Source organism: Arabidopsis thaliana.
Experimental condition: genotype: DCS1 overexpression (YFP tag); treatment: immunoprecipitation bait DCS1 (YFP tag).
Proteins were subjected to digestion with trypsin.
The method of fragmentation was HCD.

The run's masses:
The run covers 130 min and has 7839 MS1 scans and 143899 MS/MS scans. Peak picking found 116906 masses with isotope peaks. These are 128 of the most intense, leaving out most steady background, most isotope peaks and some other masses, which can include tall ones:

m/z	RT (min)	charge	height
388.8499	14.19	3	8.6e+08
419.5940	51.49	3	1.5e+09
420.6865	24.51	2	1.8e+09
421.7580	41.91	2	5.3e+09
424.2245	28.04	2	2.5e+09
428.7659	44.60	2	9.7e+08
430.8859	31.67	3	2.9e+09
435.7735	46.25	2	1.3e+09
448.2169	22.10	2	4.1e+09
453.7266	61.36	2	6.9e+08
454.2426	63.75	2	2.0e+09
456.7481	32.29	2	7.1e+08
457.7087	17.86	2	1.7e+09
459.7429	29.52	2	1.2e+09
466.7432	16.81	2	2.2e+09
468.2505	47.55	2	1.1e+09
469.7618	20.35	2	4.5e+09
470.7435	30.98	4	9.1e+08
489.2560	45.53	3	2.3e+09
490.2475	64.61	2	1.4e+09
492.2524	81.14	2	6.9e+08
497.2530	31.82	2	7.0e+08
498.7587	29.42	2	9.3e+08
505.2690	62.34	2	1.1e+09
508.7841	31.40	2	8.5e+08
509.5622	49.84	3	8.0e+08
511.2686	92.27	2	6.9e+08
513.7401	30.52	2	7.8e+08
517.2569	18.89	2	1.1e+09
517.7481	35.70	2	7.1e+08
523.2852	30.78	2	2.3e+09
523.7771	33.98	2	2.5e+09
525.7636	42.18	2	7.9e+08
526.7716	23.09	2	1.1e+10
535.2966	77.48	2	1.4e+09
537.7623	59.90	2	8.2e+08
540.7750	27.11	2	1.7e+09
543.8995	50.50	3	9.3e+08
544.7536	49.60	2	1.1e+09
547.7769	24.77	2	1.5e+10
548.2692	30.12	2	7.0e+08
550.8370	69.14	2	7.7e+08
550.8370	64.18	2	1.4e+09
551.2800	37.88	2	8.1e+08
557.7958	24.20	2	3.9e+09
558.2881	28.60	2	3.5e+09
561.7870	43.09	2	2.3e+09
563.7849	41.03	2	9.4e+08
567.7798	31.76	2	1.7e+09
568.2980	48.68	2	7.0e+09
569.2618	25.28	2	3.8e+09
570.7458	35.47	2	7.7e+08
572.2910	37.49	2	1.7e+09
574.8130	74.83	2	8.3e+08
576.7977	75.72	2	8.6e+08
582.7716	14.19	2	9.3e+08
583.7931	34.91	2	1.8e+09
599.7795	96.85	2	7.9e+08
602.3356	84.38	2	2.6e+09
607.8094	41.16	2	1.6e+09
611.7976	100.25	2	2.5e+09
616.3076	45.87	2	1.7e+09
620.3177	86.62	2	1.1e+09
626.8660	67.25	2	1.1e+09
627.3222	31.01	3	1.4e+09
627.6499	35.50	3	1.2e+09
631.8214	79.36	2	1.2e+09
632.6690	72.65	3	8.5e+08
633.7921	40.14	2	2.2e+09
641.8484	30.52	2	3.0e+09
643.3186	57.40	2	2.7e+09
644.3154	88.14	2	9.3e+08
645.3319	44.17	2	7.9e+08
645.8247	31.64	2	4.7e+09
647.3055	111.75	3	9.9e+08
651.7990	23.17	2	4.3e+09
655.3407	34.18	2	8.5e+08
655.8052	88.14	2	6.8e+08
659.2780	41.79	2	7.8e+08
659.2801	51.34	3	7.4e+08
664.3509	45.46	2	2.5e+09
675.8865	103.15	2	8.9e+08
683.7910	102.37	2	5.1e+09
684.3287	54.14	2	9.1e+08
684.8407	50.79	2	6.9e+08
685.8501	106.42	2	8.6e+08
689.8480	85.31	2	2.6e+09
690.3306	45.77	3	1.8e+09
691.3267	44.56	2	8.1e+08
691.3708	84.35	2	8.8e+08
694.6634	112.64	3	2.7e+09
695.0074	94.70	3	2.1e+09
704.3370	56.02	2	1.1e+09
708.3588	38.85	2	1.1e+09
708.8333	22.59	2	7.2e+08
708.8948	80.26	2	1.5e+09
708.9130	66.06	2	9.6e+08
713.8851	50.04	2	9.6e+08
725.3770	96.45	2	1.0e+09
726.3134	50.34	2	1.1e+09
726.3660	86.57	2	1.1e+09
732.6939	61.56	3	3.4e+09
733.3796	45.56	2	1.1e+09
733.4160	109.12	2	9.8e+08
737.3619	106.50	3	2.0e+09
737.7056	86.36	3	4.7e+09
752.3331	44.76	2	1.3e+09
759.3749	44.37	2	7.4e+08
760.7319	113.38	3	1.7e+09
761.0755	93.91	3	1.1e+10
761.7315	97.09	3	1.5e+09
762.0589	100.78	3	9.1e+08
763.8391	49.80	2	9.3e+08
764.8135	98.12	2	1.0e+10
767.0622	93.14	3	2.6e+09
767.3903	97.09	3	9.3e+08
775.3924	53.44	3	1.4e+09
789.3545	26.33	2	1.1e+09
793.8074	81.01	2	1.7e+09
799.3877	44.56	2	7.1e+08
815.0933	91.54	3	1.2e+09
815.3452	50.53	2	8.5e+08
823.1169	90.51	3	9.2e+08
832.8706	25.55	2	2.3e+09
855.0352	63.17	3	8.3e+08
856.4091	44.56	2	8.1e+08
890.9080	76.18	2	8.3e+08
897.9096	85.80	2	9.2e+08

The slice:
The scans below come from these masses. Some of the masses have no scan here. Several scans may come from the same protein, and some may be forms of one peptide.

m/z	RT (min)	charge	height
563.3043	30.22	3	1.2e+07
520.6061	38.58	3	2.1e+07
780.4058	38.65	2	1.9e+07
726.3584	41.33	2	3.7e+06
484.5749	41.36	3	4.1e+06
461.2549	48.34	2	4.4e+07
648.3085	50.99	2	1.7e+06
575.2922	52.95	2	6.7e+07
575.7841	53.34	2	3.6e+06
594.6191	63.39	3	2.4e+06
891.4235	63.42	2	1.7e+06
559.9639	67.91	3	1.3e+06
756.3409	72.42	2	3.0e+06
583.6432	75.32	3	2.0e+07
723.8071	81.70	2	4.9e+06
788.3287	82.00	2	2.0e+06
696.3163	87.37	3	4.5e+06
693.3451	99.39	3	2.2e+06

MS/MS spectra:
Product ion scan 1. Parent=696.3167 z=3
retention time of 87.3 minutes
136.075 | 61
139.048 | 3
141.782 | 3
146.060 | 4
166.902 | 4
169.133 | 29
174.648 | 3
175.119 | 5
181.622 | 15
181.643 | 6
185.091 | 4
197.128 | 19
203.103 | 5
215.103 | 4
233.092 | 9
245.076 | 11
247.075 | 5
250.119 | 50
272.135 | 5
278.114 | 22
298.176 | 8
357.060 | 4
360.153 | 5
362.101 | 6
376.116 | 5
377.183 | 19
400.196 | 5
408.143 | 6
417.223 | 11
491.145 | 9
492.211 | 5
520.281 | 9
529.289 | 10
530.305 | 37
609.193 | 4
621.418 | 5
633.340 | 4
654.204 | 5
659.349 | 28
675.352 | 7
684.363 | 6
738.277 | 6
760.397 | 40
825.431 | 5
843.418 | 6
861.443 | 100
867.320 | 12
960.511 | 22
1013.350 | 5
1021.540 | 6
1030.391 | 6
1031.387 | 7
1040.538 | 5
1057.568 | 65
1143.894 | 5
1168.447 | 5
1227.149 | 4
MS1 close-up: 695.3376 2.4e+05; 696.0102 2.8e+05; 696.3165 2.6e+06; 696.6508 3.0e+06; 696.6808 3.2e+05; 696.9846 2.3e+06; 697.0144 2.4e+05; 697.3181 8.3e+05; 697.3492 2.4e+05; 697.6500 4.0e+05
Peak identities: 136.075 imm(Y) | 169.133 int PV-CO | 175.119 y1 | 185.091 int TT-H2O | 197.128 int PV | 203.103 int TT | 215.103 int VD | 245.076 int DE | 247.075 int DM | 250.119 a2 | 272.135 y2-NH3 | 278.114 b2 | 298.176 int PVT | 360.153 b3-NH3 | 362.101 int DMD | 376.116 int MDE | 377.183 b3 | 400.196 y3-NH3 | 408.143 int DEY | 417.223 y3 | 491.145 int DMDE | 492.211 b4 | 520.281 y9-H2O^2 | 529.289 y9^2 | 530.305 y4 | 659.349 y5 | 738.277 b6 | 760.397 y6 | 861.443 y7 | 867.320 b7 | 960.511 y8 | 1013.350 b8-NH3 | 1030.391 b8 | 1031.387 b8 iso1 | 1040.538 y9-NH3 | 1057.568 y9
Ranking: {"NYVDMDEYPVTTELQNR": 0.99}
Source protein: Glutamate decarboxylase 2 (GAD2, Q42472) (or a close relative)

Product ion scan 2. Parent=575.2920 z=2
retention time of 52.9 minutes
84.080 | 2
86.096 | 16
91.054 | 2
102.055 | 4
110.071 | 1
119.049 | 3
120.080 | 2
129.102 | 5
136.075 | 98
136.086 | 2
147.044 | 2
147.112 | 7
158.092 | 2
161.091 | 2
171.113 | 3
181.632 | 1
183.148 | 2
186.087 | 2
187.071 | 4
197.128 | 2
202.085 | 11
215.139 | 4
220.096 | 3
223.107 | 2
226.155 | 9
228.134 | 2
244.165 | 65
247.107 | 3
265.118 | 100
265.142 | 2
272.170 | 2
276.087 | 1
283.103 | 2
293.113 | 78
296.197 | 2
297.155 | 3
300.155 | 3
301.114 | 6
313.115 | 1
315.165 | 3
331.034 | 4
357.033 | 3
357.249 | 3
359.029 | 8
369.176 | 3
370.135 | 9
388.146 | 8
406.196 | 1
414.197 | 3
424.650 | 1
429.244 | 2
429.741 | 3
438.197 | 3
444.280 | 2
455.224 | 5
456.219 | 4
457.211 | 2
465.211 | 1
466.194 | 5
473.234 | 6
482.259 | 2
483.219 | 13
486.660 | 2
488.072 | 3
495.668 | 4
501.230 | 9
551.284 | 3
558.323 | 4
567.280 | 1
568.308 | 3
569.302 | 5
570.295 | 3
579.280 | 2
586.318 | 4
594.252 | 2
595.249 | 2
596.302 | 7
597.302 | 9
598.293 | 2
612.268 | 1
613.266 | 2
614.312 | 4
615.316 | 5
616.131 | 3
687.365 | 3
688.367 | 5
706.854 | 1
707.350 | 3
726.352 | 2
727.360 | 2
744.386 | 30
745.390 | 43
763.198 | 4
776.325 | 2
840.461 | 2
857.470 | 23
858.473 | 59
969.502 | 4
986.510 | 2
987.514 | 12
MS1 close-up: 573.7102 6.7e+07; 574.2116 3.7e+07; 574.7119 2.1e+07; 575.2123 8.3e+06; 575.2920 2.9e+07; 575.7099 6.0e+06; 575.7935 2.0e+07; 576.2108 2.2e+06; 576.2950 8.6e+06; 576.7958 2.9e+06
Peak identities: 84.080 imm(K-NH3) | 86.096 imm(L/I) | 102.055 imm(E) | 129.102 y1-H2O | 136.075 imm(Y) | 147.112 y1 | 171.113 int IG | 187.071 int GE | 226.155 y2-H2O | 244.165 y2 | 265.118 a2 | 283.103 int GEN-H2O | 293.113 b2 | 297.155 int NSI-H2O | 300.155 int EIG | 301.114 int GEN | 315.165 int NSI | 357.249 y3 | 388.146 int GENS | 406.196 b3 | 414.197 int IGEN | 444.280 y4 | 558.323 y5 | 687.365 y6 | 727.360 y7-NH3 | 744.386 y7 | 857.470 y8 | 986.510 y9
Ranking: {"YEIGENSIPK": 0.99}
Source protein: Glutamate decarboxylase 2 (GAD2, Q42472)

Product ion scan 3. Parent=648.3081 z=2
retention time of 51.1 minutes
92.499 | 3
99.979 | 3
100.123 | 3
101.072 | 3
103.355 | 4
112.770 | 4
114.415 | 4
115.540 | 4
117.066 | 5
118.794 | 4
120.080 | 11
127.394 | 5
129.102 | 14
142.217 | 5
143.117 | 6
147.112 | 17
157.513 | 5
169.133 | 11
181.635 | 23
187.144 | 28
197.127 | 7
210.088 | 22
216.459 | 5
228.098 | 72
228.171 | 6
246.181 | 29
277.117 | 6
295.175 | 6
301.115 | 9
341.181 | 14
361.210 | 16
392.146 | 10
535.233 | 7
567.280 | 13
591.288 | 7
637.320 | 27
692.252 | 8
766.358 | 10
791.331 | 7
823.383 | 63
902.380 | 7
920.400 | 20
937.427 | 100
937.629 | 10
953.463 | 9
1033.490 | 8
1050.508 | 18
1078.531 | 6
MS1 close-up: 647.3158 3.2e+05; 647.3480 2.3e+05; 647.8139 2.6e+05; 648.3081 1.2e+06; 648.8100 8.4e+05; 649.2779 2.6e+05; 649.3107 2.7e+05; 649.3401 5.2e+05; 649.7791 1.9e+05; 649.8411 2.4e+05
Peak identities: 117.066 a2 | 120.080 imm(F) | 129.102 y1-H2O | 147.112 y1 | 228.098 b3-H2O | 228.171 y2-H2O | 246.181 y2 | 277.117 int EF | 301.115 int NGE | 341.181 b4-H2O | 361.210 y3 | 392.146 int FED | 567.280 y10-H2O^2 | 637.320 y5 | 766.358 y6 | 823.383 y7 | 920.400 y8-NH3 | 937.427 y8 | 1033.490 y9-NH3 | 1050.508 y9
Ranking: {"GSTLNGEFEDVK": 0.99}
Source protein: Glutamate decarboxylase 2 (GAD2, Q42472) (or a close relative)

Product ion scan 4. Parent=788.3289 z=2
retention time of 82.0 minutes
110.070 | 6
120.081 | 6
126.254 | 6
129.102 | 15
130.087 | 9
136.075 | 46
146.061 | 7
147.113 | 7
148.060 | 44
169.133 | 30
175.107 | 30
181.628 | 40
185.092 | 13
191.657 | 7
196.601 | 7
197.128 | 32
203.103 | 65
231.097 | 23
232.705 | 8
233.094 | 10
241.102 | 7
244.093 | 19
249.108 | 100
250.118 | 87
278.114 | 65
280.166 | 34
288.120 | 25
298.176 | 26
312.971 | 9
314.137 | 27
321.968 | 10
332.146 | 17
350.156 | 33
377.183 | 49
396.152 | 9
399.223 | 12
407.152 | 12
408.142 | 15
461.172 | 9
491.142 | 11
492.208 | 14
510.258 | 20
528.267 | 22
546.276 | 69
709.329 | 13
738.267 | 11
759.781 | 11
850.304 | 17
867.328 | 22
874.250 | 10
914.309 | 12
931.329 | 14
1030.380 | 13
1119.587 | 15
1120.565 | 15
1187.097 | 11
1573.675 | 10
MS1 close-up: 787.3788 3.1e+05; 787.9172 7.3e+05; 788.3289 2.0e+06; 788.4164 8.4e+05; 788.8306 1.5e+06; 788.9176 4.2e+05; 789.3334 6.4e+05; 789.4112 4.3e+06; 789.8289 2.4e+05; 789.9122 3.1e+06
Against scan 1, this peptide measures about 511.29 Da lighter. The peaks in common include scan 1's b2, b3, b4 and b8. Shifted by that mass: scan 1's y5 to 148.060 (y1 here), y6 to 249.108 (y2 here), y7 to 350.156 (y3 here), y9 to 546.276 (y5 here).
Peak identities: 136.075 imm(Y) | 148.060 y1 | 169.133 int PV-CO | 175.107 int TT-CO | 185.092 int TT-H2O | 197.128 int PV | 203.103 int TT | 231.097 y2-H2O | 249.108 y2 | 250.118 a2 | 278.114 b2 | 280.166 int PVT-H2O | 298.176 int PVT | 332.146 y3-H2O | 350.156 y3 | 377.183 b3 | 399.223 int PVTT | 408.142 int DEY | 461.172 int VDMD | 491.142 int DMDE | 492.208 b4 | 528.267 y5-H2O | 546.276 y5 | 1030.380 b8
Ranking: {"NYVDMDEYPVTTE": 0.99}
Source protein: Glutamate decarboxylase 2 (GAD2, Q42472) (or a close relative)

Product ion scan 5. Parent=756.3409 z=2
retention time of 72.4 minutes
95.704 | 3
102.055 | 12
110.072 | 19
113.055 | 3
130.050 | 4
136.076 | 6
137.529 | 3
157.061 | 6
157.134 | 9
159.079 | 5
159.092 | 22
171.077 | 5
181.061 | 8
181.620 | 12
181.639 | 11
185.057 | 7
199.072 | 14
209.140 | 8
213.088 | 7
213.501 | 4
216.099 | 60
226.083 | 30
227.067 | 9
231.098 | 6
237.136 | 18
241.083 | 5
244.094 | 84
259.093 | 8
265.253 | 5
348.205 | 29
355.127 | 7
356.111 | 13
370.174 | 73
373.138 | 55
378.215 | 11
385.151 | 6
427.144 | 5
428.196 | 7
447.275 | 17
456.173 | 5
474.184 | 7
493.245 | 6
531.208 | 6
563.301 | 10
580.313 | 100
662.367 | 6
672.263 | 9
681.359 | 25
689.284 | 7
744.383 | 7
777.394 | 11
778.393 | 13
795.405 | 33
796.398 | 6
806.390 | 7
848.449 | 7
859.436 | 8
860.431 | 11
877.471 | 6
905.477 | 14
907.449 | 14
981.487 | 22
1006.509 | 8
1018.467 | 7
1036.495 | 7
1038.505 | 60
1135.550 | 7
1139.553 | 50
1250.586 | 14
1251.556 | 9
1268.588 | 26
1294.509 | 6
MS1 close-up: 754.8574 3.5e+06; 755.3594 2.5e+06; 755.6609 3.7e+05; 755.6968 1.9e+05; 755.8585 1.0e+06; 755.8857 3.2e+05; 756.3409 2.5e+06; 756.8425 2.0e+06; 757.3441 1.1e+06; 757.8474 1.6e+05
Peak identities: 102.055 imm(E) | 110.072 imm(H) | 159.079 int TG | 159.092 imm(W) | 209.140 int HV-CO | 213.088 int ET-H2O | 216.099 a2 | 226.083 b2-H2O | 227.067 b2-NH3 | 231.098 int ET | 237.136 int HV | 241.083 int EE-H2O | 244.094 b2 | 259.093 int EE | 348.205 int PIH | 355.127 b3-H2O | 356.111 b3-NH3 | 370.174 y3 | 373.138 b3 | 447.275 int PIHV | 456.173 b4-H2O | 474.184 b4 | 531.208 b5 | 580.313 y5 | 681.359 y6 | 777.394 y7-H2O | 795.405 y7 | 981.487 y8 | 1038.505 y9 | 1139.553 y10 | 1250.586 y11-H2O | 1268.588 y11
Ranking: {"NEETGWNTPIHVD": 0.99}
Source protein: Glutamate decarboxylase 2 (GAD2, Q42472)

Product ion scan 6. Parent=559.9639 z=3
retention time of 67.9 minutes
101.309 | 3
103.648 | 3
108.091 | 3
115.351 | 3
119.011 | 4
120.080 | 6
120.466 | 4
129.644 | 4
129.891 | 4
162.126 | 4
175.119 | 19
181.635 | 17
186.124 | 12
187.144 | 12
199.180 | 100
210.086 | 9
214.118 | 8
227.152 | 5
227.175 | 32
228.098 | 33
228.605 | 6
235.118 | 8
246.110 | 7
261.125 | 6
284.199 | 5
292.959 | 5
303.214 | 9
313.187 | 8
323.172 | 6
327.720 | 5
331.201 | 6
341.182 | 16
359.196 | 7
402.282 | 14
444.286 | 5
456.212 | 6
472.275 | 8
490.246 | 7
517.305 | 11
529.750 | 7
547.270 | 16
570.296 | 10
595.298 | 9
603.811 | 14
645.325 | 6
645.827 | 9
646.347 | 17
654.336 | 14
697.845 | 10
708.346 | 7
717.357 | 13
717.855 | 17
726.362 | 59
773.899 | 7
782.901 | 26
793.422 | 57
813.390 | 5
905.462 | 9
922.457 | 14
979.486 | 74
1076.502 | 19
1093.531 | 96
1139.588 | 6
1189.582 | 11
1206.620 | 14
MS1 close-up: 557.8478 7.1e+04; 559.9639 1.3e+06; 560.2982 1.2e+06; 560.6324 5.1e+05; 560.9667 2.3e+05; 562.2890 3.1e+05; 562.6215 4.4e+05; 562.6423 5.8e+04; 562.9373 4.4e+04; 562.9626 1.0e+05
Peak identities: 120.080 imm(F) | 175.119 y1 | 199.180 a2 | 227.175 b2 | 228.098 int GST-H2O | 246.110 int GST | 284.199 b3 | 303.214 y2 | 402.282 y3 | 472.275 b5 | 490.246 y8^2 | 517.305 y4 | 547.270 y9^2 | 595.298 y10-NH3^2 | 603.811 y10^2 | 645.325 y11-H2O^2 | 645.827 y11-NH3^2 | 646.347 y5 | 654.336 y11^2 | 697.845 y12^2 | 717.357 y13-H2O^2 | 717.855 y13-NH3^2 | 726.362 y13^2 | 773.899 y14-H2O^2 | 782.901 y14^2 | 793.422 y6 | 922.457 y7 | 979.486 y8 | 1076.502 y9-NH3 | 1093.531 y9 | 1189.582 y10-NH3 | 1206.620 y10
Ranking: {"ILGSTLNGEFEDVKR": 0.99}
Source protein: Glutamate decarboxylase 2 (GAD2, Q42472)

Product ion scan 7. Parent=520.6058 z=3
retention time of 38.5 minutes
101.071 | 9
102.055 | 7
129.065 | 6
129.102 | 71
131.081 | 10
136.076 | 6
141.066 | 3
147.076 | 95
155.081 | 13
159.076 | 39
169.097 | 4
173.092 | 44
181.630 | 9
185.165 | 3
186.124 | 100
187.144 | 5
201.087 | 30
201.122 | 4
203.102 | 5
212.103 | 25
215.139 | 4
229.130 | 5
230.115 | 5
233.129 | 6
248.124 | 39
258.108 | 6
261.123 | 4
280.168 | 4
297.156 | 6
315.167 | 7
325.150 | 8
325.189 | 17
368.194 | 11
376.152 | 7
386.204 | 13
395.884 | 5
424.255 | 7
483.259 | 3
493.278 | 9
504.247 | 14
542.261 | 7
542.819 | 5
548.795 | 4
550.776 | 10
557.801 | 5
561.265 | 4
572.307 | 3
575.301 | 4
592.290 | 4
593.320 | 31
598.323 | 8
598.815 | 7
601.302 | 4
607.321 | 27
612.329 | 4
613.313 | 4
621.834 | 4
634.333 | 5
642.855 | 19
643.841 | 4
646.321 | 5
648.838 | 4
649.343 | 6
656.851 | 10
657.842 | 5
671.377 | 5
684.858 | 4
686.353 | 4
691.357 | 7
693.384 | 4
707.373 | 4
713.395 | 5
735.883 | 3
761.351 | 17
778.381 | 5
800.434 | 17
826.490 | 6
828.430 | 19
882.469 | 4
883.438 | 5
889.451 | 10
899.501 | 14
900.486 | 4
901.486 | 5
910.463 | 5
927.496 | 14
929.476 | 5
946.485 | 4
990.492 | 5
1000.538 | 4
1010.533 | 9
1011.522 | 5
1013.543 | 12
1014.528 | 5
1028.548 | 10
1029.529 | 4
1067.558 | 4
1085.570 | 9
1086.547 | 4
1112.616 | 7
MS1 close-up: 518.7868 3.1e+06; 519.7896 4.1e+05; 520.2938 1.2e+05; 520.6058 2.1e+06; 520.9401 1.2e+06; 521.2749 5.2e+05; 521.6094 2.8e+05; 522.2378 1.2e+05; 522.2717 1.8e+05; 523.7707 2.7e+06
Peak identities: 102.055 imm(E) | 129.065 y2-H2O | 136.076 imm(Y) | 147.076 y2 | 173.092 a2 | 201.087 b2 | 230.115 a3 | 233.129 b5-H2O^2 | 248.124 y3 | 258.108 b3 | 297.156 int EGK-H2O | 315.167 int EGK | 325.189 int PNI | 368.194 b4-H2O | 376.152 int PYD | 386.204 b4 | 424.255 int PNIV | 483.259 b5 | 504.247 int KPYD | 542.261 b10-NH3^2 | 550.776 b10^2 | 601.302 int PYDKP | 607.321 b11^2 | 642.855 y12-H2O^2 | 646.321 b6 | 656.851 b12^2 | 671.377 y7 | 707.373 b13^2 | 735.883 b14^2 | 761.351 b7 | 889.451 b8
Ranking: {"AEGKPYDKPNIVTGA": 0.99}
Source protein: Glutamate decarboxylase 2 (GAD2, Q42472)

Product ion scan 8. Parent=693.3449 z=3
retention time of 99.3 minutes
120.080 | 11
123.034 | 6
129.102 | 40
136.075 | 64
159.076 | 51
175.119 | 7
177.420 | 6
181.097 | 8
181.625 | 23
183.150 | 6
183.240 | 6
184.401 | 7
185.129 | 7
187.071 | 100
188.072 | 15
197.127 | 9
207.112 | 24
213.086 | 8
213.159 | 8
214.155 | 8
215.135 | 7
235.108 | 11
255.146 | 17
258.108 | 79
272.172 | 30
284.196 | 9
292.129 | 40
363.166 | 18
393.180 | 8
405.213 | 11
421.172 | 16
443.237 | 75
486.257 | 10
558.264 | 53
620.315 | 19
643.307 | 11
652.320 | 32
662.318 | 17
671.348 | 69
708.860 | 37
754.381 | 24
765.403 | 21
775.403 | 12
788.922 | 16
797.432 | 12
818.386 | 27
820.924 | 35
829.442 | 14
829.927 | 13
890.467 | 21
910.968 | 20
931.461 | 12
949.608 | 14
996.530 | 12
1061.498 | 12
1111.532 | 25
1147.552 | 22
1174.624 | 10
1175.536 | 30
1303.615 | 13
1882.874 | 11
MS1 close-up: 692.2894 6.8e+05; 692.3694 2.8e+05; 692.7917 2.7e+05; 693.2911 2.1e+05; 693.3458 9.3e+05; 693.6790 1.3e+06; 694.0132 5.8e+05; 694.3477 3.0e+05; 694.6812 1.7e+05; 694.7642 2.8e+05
Peak identities: 136.075 imm(Y) | 159.076 a2 | 175.119 y1 | 187.071 b2 | 207.112 int AY-CO | 235.108 int AY | 255.146 y2-NH3 | 258.108 b3 | 272.172 y2 | 292.129 int YQ | 363.166 int AYQ | 393.180 a4 | 405.213 int YQI | 421.172 b4 | 443.237 y4 | 486.257 int IKDE | 558.264 y5 | 643.307 y11-H2O^2 | 652.320 y11^2 | 662.318 b6 | 671.348 y6 | 708.860 y12^2 | 754.381 y7-CH4SO | 765.403 y13^2 | 775.403 b7 | 797.432 y14-CH4SO^2 | 818.386 y7 | 820.924 y14-NH3^2 | 829.442 y14^2 | 910.968 y15^2 | 931.461 y8 | 1111.532 y10-CH4SO | 1147.552 b10 | 1175.536 y10
Ranking: {"DAAYQIIKDELM[Oxidation]LDGNPR": 0.99}
Source protein: Glutamate decarboxylase 2 (GAD2, Q42472)

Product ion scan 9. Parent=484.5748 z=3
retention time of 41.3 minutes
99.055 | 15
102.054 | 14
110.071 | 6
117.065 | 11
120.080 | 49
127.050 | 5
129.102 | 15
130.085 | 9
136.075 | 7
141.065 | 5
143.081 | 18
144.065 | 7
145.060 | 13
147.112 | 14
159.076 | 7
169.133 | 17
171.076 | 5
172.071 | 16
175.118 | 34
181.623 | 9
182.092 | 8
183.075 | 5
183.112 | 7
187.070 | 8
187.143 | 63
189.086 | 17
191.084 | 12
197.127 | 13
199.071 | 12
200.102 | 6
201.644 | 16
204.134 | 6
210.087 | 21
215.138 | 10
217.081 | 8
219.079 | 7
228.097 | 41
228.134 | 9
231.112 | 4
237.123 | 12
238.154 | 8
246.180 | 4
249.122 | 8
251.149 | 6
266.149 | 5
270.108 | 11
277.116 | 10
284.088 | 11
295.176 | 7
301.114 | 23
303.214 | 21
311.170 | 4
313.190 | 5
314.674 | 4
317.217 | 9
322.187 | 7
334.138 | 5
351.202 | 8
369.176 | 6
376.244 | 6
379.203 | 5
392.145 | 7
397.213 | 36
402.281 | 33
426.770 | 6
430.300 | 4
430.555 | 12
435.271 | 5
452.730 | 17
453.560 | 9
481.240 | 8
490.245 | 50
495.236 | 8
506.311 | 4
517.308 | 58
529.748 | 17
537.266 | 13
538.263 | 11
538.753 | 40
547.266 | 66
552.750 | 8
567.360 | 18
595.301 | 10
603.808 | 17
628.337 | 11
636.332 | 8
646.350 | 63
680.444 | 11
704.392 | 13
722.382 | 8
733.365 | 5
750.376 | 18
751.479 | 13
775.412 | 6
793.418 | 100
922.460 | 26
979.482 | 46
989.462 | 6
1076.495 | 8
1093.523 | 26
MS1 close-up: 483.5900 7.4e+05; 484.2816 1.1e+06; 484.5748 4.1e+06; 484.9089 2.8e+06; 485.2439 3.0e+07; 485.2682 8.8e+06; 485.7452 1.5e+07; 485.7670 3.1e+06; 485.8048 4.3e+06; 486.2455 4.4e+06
Relative to scan 3, this peptide measures about 156.10 Da heavier. Moved by the same mass: that scan's y1 to 303.214 (y2 here), y2 to 402.281 (y3 here), y3 to 517.308 (y4 here), y5 to 793.418 (y6 here), y6 to 922.460 (y7 here).
Peak identities: 102.054 imm(E) | 117.065 a2 | 120.080 imm(F) | 127.050 b2-H2O | 145.060 b2 | 159.076 int GE-CO | 171.076 int ST-H2O | 172.071 int NG | 175.118 y1 | 187.070 int GE | 187.143 int TL-CO | 189.086 int ST | 197.127 int TL-H2O | 201.644 y3^2 | 215.138 int TL | 228.097 b3-H2O | 228.134 int LN | 249.122 int EF-CO | 277.116 int EF | 301.114 int NGE | 303.214 y2 | 314.674 y5-H2O^2 | 334.138 int GEF | 392.145 int FED | 397.213 y6^2 | 402.281 y3 | 452.730 y7-H2O^2 | 481.240 y8-H2O^2 | 490.245 y8^2 | 517.308 y4 | 538.263 y9-H2O^2 | 538.753 y9-NH3^2 | 547.266 y9^2 | 603.808 y10^2 | 628.337 y5-H2O | 646.350 y5 | 775.412 y6-H2O | 793.418 y6 | 922.460 y7 | 979.482 y8 | 1076.495 y9-NH3 | 1093.523 y9
Ranking: {"GSTLNGEFEDVKR": 0.99}
Source protein: Glutamate decarboxylase 2 (GAD2, Q42472)

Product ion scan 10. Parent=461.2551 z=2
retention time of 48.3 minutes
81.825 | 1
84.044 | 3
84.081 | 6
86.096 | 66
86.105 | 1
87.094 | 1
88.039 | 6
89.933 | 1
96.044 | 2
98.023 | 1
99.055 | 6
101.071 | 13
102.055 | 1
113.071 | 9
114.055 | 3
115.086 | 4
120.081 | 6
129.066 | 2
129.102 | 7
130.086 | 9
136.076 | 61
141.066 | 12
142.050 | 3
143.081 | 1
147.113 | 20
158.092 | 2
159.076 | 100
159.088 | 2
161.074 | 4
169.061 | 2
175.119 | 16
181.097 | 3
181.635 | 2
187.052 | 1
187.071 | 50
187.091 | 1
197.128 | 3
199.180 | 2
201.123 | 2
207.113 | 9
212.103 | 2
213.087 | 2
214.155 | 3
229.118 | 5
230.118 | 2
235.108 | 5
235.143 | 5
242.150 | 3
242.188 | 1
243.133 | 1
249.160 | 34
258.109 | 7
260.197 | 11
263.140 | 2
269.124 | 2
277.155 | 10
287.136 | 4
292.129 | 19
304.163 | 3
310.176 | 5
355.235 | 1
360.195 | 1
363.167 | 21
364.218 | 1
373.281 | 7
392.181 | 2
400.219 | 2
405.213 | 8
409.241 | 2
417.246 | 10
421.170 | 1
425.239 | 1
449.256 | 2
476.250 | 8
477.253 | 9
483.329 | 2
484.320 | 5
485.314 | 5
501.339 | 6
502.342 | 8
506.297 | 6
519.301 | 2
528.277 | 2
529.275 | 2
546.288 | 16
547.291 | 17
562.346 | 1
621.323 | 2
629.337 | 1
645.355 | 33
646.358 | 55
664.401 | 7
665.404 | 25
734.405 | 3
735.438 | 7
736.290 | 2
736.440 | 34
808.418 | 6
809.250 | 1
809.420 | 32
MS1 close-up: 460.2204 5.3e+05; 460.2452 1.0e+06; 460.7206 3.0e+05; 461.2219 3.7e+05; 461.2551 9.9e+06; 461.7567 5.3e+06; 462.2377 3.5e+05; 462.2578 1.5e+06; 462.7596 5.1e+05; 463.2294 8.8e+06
Compared with scan 8, this peptide measures about 1156.52 Da lighter. Recurring here: scan 8's b2, b3 and b4.
Peak identities: 84.044 imm(Q-NH3) | 84.081 imm(K-NH3) | 86.096 imm(L/I) | 88.039 a1 | 101.071 imm(Q) | 129.102 y1-H2O | 130.086 y1-NH3 | 136.076 imm(Y) | 147.113 y1 | 159.076 a2 | 169.061 b2-H2O | 187.071 b2 | 242.188 y2-H2O | 258.109 b3 | 260.197 y2 | 355.235 int QII | 363.167 int AYQ | 373.281 y3 | 405.213 int YQI | 421.170 b4 | 476.250 int AYQI | 483.329 y4-H2O | 501.339 y4 | 664.401 y5 | 735.438 y6
Ranking: {"DAAYQIIK": 0.98}
Source protein: Glutamate decarboxylase 2 (GAD2, Q42472)

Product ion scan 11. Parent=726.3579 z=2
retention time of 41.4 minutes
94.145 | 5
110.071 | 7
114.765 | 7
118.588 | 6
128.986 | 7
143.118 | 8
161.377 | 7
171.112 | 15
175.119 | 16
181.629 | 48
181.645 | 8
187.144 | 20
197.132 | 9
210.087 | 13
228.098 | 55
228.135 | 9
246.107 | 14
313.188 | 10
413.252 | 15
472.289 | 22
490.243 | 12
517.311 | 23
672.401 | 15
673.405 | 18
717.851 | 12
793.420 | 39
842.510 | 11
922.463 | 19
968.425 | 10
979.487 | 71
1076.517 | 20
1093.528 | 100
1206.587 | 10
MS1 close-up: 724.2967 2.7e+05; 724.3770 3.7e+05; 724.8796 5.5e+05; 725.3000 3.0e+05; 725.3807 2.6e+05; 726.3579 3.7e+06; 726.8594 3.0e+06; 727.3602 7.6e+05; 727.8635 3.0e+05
The same neutral mass as scan 9, in a different charge state and at about the same time. Recurring here: that scan's y1, y4, y6, y7, y8, y8^2 and y9.
Peak identities: 175.119 y1 | 228.098 b3-H2O | 228.135 int LN | 246.107 b3 | 490.243 y8^2 | 517.311 y4 | 717.851 precursor-NH3^2 | 793.420 y6 | 922.463 y7 | 979.487 y8 | 1093.528 y9
Ranking: {"GSTLNGEFEDVKR": 0.99}
Source protein: Glutamate decarboxylase 2 (GAD2, Q42472)

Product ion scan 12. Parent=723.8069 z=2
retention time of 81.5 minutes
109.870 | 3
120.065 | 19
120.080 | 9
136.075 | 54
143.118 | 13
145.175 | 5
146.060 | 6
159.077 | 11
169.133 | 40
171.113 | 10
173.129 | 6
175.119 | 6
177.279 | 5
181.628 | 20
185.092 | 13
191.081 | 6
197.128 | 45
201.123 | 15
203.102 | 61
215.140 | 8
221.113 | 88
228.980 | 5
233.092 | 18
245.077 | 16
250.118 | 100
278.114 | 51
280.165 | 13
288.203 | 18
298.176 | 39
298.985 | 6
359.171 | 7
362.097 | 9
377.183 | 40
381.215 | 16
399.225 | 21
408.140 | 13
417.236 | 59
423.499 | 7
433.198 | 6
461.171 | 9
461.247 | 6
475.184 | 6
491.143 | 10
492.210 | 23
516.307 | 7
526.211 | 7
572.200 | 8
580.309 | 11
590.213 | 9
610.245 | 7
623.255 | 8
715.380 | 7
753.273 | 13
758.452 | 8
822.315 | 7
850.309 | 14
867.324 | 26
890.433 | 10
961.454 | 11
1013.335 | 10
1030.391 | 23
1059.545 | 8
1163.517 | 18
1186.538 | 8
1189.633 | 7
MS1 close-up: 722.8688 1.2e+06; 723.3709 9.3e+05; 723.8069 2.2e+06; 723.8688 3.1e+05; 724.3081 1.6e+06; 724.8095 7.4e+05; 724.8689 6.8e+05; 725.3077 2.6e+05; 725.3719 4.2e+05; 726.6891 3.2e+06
Relative to scan 4, the neutral mass is about 129.04 Da lighter. Recurring here: scan 4's b2, b3, b4 and b8. Moved by the same mass: scan 4's y2 to 120.065 (y1 here), y3 to 221.113 (y2 here), y5 to 417.236 (y4 here).
Peak identities: 120.065 y1 | 136.075 imm(Y) | 169.133 int PV-CO | 173.129 int VT-CO | 197.128 int PV | 201.123 int VT | 203.102 y2-H2O | 221.113 y2 | 245.077 int DE | 250.118 a2 | 278.114 b2 | 280.165 int PVT-H2O | 298.176 int PVT | 359.171 b3-H2O | 377.183 b3 | 399.225 y4-H2O | 408.140 int DEY | 417.236 y4 | 461.171 int VDMD | 475.184 b4-NH3 | 491.143 int DMDE | 492.210 b4 | 580.309 y5 | 623.255 b5 | 867.324 b7 | 1030.391 b8
Ranking: {"NYVDMDEYPVTT": 0.99}
Source protein: Glutamate decarboxylase 2 (GAD2, Q42472) (or a close relative)

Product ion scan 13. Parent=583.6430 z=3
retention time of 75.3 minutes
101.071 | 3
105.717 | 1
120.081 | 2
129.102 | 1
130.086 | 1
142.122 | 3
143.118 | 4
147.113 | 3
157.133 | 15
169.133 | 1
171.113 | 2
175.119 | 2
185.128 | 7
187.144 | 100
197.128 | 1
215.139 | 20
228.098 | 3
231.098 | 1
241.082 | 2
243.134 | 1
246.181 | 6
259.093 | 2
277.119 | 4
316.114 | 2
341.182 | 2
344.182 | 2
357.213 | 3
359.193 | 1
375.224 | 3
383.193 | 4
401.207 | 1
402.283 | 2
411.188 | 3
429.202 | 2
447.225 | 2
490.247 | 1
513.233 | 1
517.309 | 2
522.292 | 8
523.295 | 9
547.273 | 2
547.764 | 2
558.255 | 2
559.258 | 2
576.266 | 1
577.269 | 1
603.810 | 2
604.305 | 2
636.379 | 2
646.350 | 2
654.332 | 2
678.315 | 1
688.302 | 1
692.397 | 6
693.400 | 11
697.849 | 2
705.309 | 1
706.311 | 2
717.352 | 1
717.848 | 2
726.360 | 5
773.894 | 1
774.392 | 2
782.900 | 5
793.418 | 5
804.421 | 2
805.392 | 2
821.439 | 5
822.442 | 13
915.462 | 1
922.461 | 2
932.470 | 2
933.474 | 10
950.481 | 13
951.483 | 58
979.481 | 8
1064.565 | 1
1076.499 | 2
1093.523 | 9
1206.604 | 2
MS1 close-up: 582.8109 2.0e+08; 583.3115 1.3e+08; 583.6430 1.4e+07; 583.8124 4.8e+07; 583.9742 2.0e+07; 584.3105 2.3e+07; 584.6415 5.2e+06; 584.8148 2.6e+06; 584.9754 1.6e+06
Compared with scan 6, this peptide measures about 71.04 Da heavier. The peaks in common include scan 6's y9, y9^2, y10, y10^2, y11^2, y12^2, y13^2 and y14^2.
Peak identities: 120.081 imm(F) | 157.133 a2 | 175.119 y1 | 185.128 b2 | 402.283 y3 | 490.247 y8^2 | 517.309 y4 | 547.273 y9^2 | 603.810 y10^2 | 646.350 y5 | 654.332 y11^2 | 697.849 y12^2 | 717.352 y13-H2O^2 | 717.848 y13-NH3^2 | 726.360 y13^2 | 773.894 y14-H2O^2 | 774.392 y14-NH3^2 | 782.900 y14^2 | 793.418 y6 | 922.461 y7 | 979.481 y8 | 1076.499 y9-NH3 | 1093.523 y9 | 1206.604 y10
Ranking: {"AILGSTLNGEFEDVKR": 0.99}
Source protein: Glutamate decarboxylase 2 (GAD2, Q42472)

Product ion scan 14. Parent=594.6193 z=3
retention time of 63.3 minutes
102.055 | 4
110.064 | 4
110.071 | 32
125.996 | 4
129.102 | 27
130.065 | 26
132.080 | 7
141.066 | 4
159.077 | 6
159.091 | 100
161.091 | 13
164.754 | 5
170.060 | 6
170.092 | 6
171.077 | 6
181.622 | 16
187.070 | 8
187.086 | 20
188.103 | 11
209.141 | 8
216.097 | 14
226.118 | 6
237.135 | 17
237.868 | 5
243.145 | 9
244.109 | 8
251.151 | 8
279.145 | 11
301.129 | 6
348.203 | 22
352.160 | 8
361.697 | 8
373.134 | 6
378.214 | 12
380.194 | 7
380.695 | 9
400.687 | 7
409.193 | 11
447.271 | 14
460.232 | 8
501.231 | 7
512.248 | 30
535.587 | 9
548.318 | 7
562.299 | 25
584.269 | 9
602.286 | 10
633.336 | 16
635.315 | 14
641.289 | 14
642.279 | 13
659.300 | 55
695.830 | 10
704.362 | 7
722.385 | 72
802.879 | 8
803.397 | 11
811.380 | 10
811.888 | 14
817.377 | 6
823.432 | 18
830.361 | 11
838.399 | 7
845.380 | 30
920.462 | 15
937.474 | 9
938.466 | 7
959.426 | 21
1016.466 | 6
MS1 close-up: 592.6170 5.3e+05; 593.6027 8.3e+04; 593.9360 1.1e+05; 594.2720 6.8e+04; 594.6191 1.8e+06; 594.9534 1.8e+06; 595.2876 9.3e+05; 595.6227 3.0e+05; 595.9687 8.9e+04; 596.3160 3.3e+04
Peak identities: 102.055 imm(E) | 110.071 imm(H) | 141.066 int TG-H2O | 159.077 int TG | 159.091 imm(W) | 161.091 y2 | 187.070 int DA | 188.103 int NT-CO | 209.141 int HV-CO | 216.097 int NT | 226.118 b2-NH3 | 237.135 int HV | 243.145 b2 | 244.109 int GW | 251.151 int IH | 301.129 int WN | 348.203 int PIH | 352.160 int HVD | 361.697 y7^2 | 373.134 int NEE | 447.271 int PIHV | 460.232 y9-H2O^2 | 501.231 b4 | 512.248 y5 | 562.299 int PIHVD | 584.269 b5-H2O | 602.286 b5 | 633.336 int PIHVDA | 641.289 b6-H2O | 642.279 b6-NH3 | 659.300 b6 | 695.830 b12-NH3^2 | 722.385 y7 | 802.879 b14-NH3^2 | 811.380 b14^2 | 811.888 b14^2 iso1 | 823.432 y8 | 838.399 b15-NH3^2 | 845.380 b7 | 937.474 y9 | 959.426 b8
Ranking: {"KNEETGWNTPIHVDAA": 0.99}
Source protein: Glutamate decarboxylase 2 (GAD2, Q42472)

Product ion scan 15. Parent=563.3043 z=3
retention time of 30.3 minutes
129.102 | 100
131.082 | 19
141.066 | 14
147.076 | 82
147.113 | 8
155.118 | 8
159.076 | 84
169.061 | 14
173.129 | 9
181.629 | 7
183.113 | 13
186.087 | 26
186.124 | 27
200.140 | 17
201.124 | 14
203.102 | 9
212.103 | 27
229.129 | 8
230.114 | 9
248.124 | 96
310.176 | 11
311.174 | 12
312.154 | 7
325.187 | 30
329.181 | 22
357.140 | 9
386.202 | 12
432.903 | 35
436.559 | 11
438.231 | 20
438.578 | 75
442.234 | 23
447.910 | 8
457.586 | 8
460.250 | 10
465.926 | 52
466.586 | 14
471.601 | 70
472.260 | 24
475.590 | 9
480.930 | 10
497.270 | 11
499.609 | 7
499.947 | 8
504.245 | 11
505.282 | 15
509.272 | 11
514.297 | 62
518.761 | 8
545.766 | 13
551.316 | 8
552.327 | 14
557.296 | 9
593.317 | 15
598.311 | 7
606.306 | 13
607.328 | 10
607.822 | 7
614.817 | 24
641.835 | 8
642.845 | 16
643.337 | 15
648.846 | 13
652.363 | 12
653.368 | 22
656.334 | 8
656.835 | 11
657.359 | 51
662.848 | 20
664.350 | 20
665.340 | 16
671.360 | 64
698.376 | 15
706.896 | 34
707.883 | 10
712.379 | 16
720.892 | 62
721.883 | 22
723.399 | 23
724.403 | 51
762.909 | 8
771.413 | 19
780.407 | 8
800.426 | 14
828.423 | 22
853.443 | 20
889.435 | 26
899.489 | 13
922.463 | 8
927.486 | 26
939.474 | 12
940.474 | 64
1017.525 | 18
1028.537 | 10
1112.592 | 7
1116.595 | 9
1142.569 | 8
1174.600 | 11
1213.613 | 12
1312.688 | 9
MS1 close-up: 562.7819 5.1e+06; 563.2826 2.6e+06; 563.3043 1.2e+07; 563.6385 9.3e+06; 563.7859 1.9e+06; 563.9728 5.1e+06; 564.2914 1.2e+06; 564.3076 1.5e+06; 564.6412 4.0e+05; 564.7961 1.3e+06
Compared with scan 7, this peptide measures about 128.10 Da heavier. Recurring here: that scan's y2 and y3. Shifted by that mass: that scan's b2 to 329.181 (b3 here), b3 to 386.202 (b4 here), b4 to 514.297 (b5 here), b7 to 889.435 (b8 here), b8 to 1017.525 (b9 here).
Peak identities: 147.076 y2 | 183.113 b2-NH3 | 200.140 b2 | 230.114 y3-H2O | 248.124 y3 | 311.174 b3-H2O | 312.154 b3-NH3 | 325.187 int PNI | 329.181 b3 | 386.202 b4 | 497.270 b5-NH3 | 504.245 int KPYD | 509.272 b9^2 | 514.297 b5 | 557.296 precursor-H2O^3 | 606.306 b11-NH3^2 | 614.817 b11^2 | 642.845 y12-H2O^2 | 643.337 y12-NH3^2 | 653.368 y7-H2O | 662.848 b12-NH3^2 | 671.360 y7 | 712.379 b13-NH3^2 | 720.892 b13^2 | 762.909 b14-NH3^2 | 771.413 b14^2 | 780.407 y15^2 | 889.435 b8 | 1017.525 b9 | 1174.600 y11
Ranking: {"KAEGKPYDKPNIVTGA": 0.99}
Source protein: Glutamate decarboxylase 2 (GAD2, Q42472)

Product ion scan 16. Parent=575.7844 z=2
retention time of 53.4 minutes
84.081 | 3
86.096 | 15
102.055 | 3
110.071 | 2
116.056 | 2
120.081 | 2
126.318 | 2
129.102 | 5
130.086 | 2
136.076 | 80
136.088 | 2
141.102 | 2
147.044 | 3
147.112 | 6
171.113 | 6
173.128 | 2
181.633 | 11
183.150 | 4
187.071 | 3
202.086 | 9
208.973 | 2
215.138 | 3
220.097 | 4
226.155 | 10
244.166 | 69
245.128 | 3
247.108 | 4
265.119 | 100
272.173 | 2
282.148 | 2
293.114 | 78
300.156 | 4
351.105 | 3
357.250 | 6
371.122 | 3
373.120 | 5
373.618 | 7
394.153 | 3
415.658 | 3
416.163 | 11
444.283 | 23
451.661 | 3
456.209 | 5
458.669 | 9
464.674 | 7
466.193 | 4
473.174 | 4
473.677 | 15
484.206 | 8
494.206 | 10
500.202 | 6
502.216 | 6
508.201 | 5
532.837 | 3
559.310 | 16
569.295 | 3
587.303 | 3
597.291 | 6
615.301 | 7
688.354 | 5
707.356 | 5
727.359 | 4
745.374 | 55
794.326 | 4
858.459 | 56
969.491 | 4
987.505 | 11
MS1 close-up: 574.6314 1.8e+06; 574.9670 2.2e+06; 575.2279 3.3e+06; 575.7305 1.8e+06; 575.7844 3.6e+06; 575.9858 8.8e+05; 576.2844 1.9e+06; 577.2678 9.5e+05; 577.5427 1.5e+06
Against scan 2, the neutral mass is about 0.98 Da heavier. Shared peaks include scan 2's b2, y1, y2, y3 and y4. Moved by the same mass: that scan's y5 to 559.310, y6 to 688.354, y7 to 745.374, y8 to 858.459, y9 to 987.505.
Peak identities: 84.081 imm(K-NH3) | 86.096 imm(L/I) | 102.055 imm(E) | 129.102 y1-H2O | 130.086 y1-NH3 | 136.076 imm(Y) | 147.112 y1 | 171.113 int IG | 187.071 int GE | 226.155 y2-H2O | 244.166 y2 | 265.119 a2 | 282.148 int EIG-H2O | 293.114 b2 | 300.156 int EIG | 357.250 y3 | 444.283 y4 | 559.310 y5 | 688.354 y6 | 727.359 y7-H2O | 745.374 y7 | 794.326 b7 | 858.459 y8 | 969.491 y9-H2O | 987.505 y9
Ranking: {"YEIGEN[Deamidated]SIPK": 0.99}
Source protein: Glutamate decarboxylase 2 (GAD2, Q42472)

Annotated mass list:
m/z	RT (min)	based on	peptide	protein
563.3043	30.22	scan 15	KAEGKPYDKPNIVTGA	GAD2
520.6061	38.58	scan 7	AEGKPYDKPNIVTGA	GAD2
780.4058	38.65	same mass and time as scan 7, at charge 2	AEGKPYDKPNIVTGA	GAD2
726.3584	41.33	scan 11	GSTLNGEFEDVKR	GAD2
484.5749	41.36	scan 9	GSTLNGEFEDVKR	GAD2
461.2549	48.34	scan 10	DAAYQIIK	GAD2
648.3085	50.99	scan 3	GSTLNGEFEDVK	GAD2 (or a close relative)
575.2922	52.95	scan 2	YEIGENSIPK	GAD2
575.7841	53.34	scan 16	YEIGEN[Deamidated]SIPK	GAD2
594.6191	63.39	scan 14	KNEETGWNTPIHVDAA	GAD2
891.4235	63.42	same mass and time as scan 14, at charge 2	KNEETGWNTPIHVDAA	GAD2
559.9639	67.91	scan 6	ILGSTLNGEFEDVKR	GAD2
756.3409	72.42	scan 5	NEETGWNTPIHVD	GAD2
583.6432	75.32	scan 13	AILGSTLNGEFEDVKR	GAD2
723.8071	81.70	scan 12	NYVDMDEYPVTT	GAD2 (or a close relative)
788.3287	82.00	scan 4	NYVDMDEYPVTTE	GAD2 (or a close relative)
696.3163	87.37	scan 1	NYVDMDEYPVTTELQNR	GAD2 (or a close relative)
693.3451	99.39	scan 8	DAAYQIIKDELM[Oxidation]LDGNPR	GAD2

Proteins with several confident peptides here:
- Scans 1, 2, 3, 4, 5, 6, 7, 8, 9, 10, 11, 12, 13, 14, 15 and 16: 14 peptides of Glutamate decarboxylase 2 (GAD2, Q42472). These scans cover residues 29-56, 82-98, 145-160, 207-222 and 230-245 of its 494 residues. 4 of the peptides could also come from a close relative.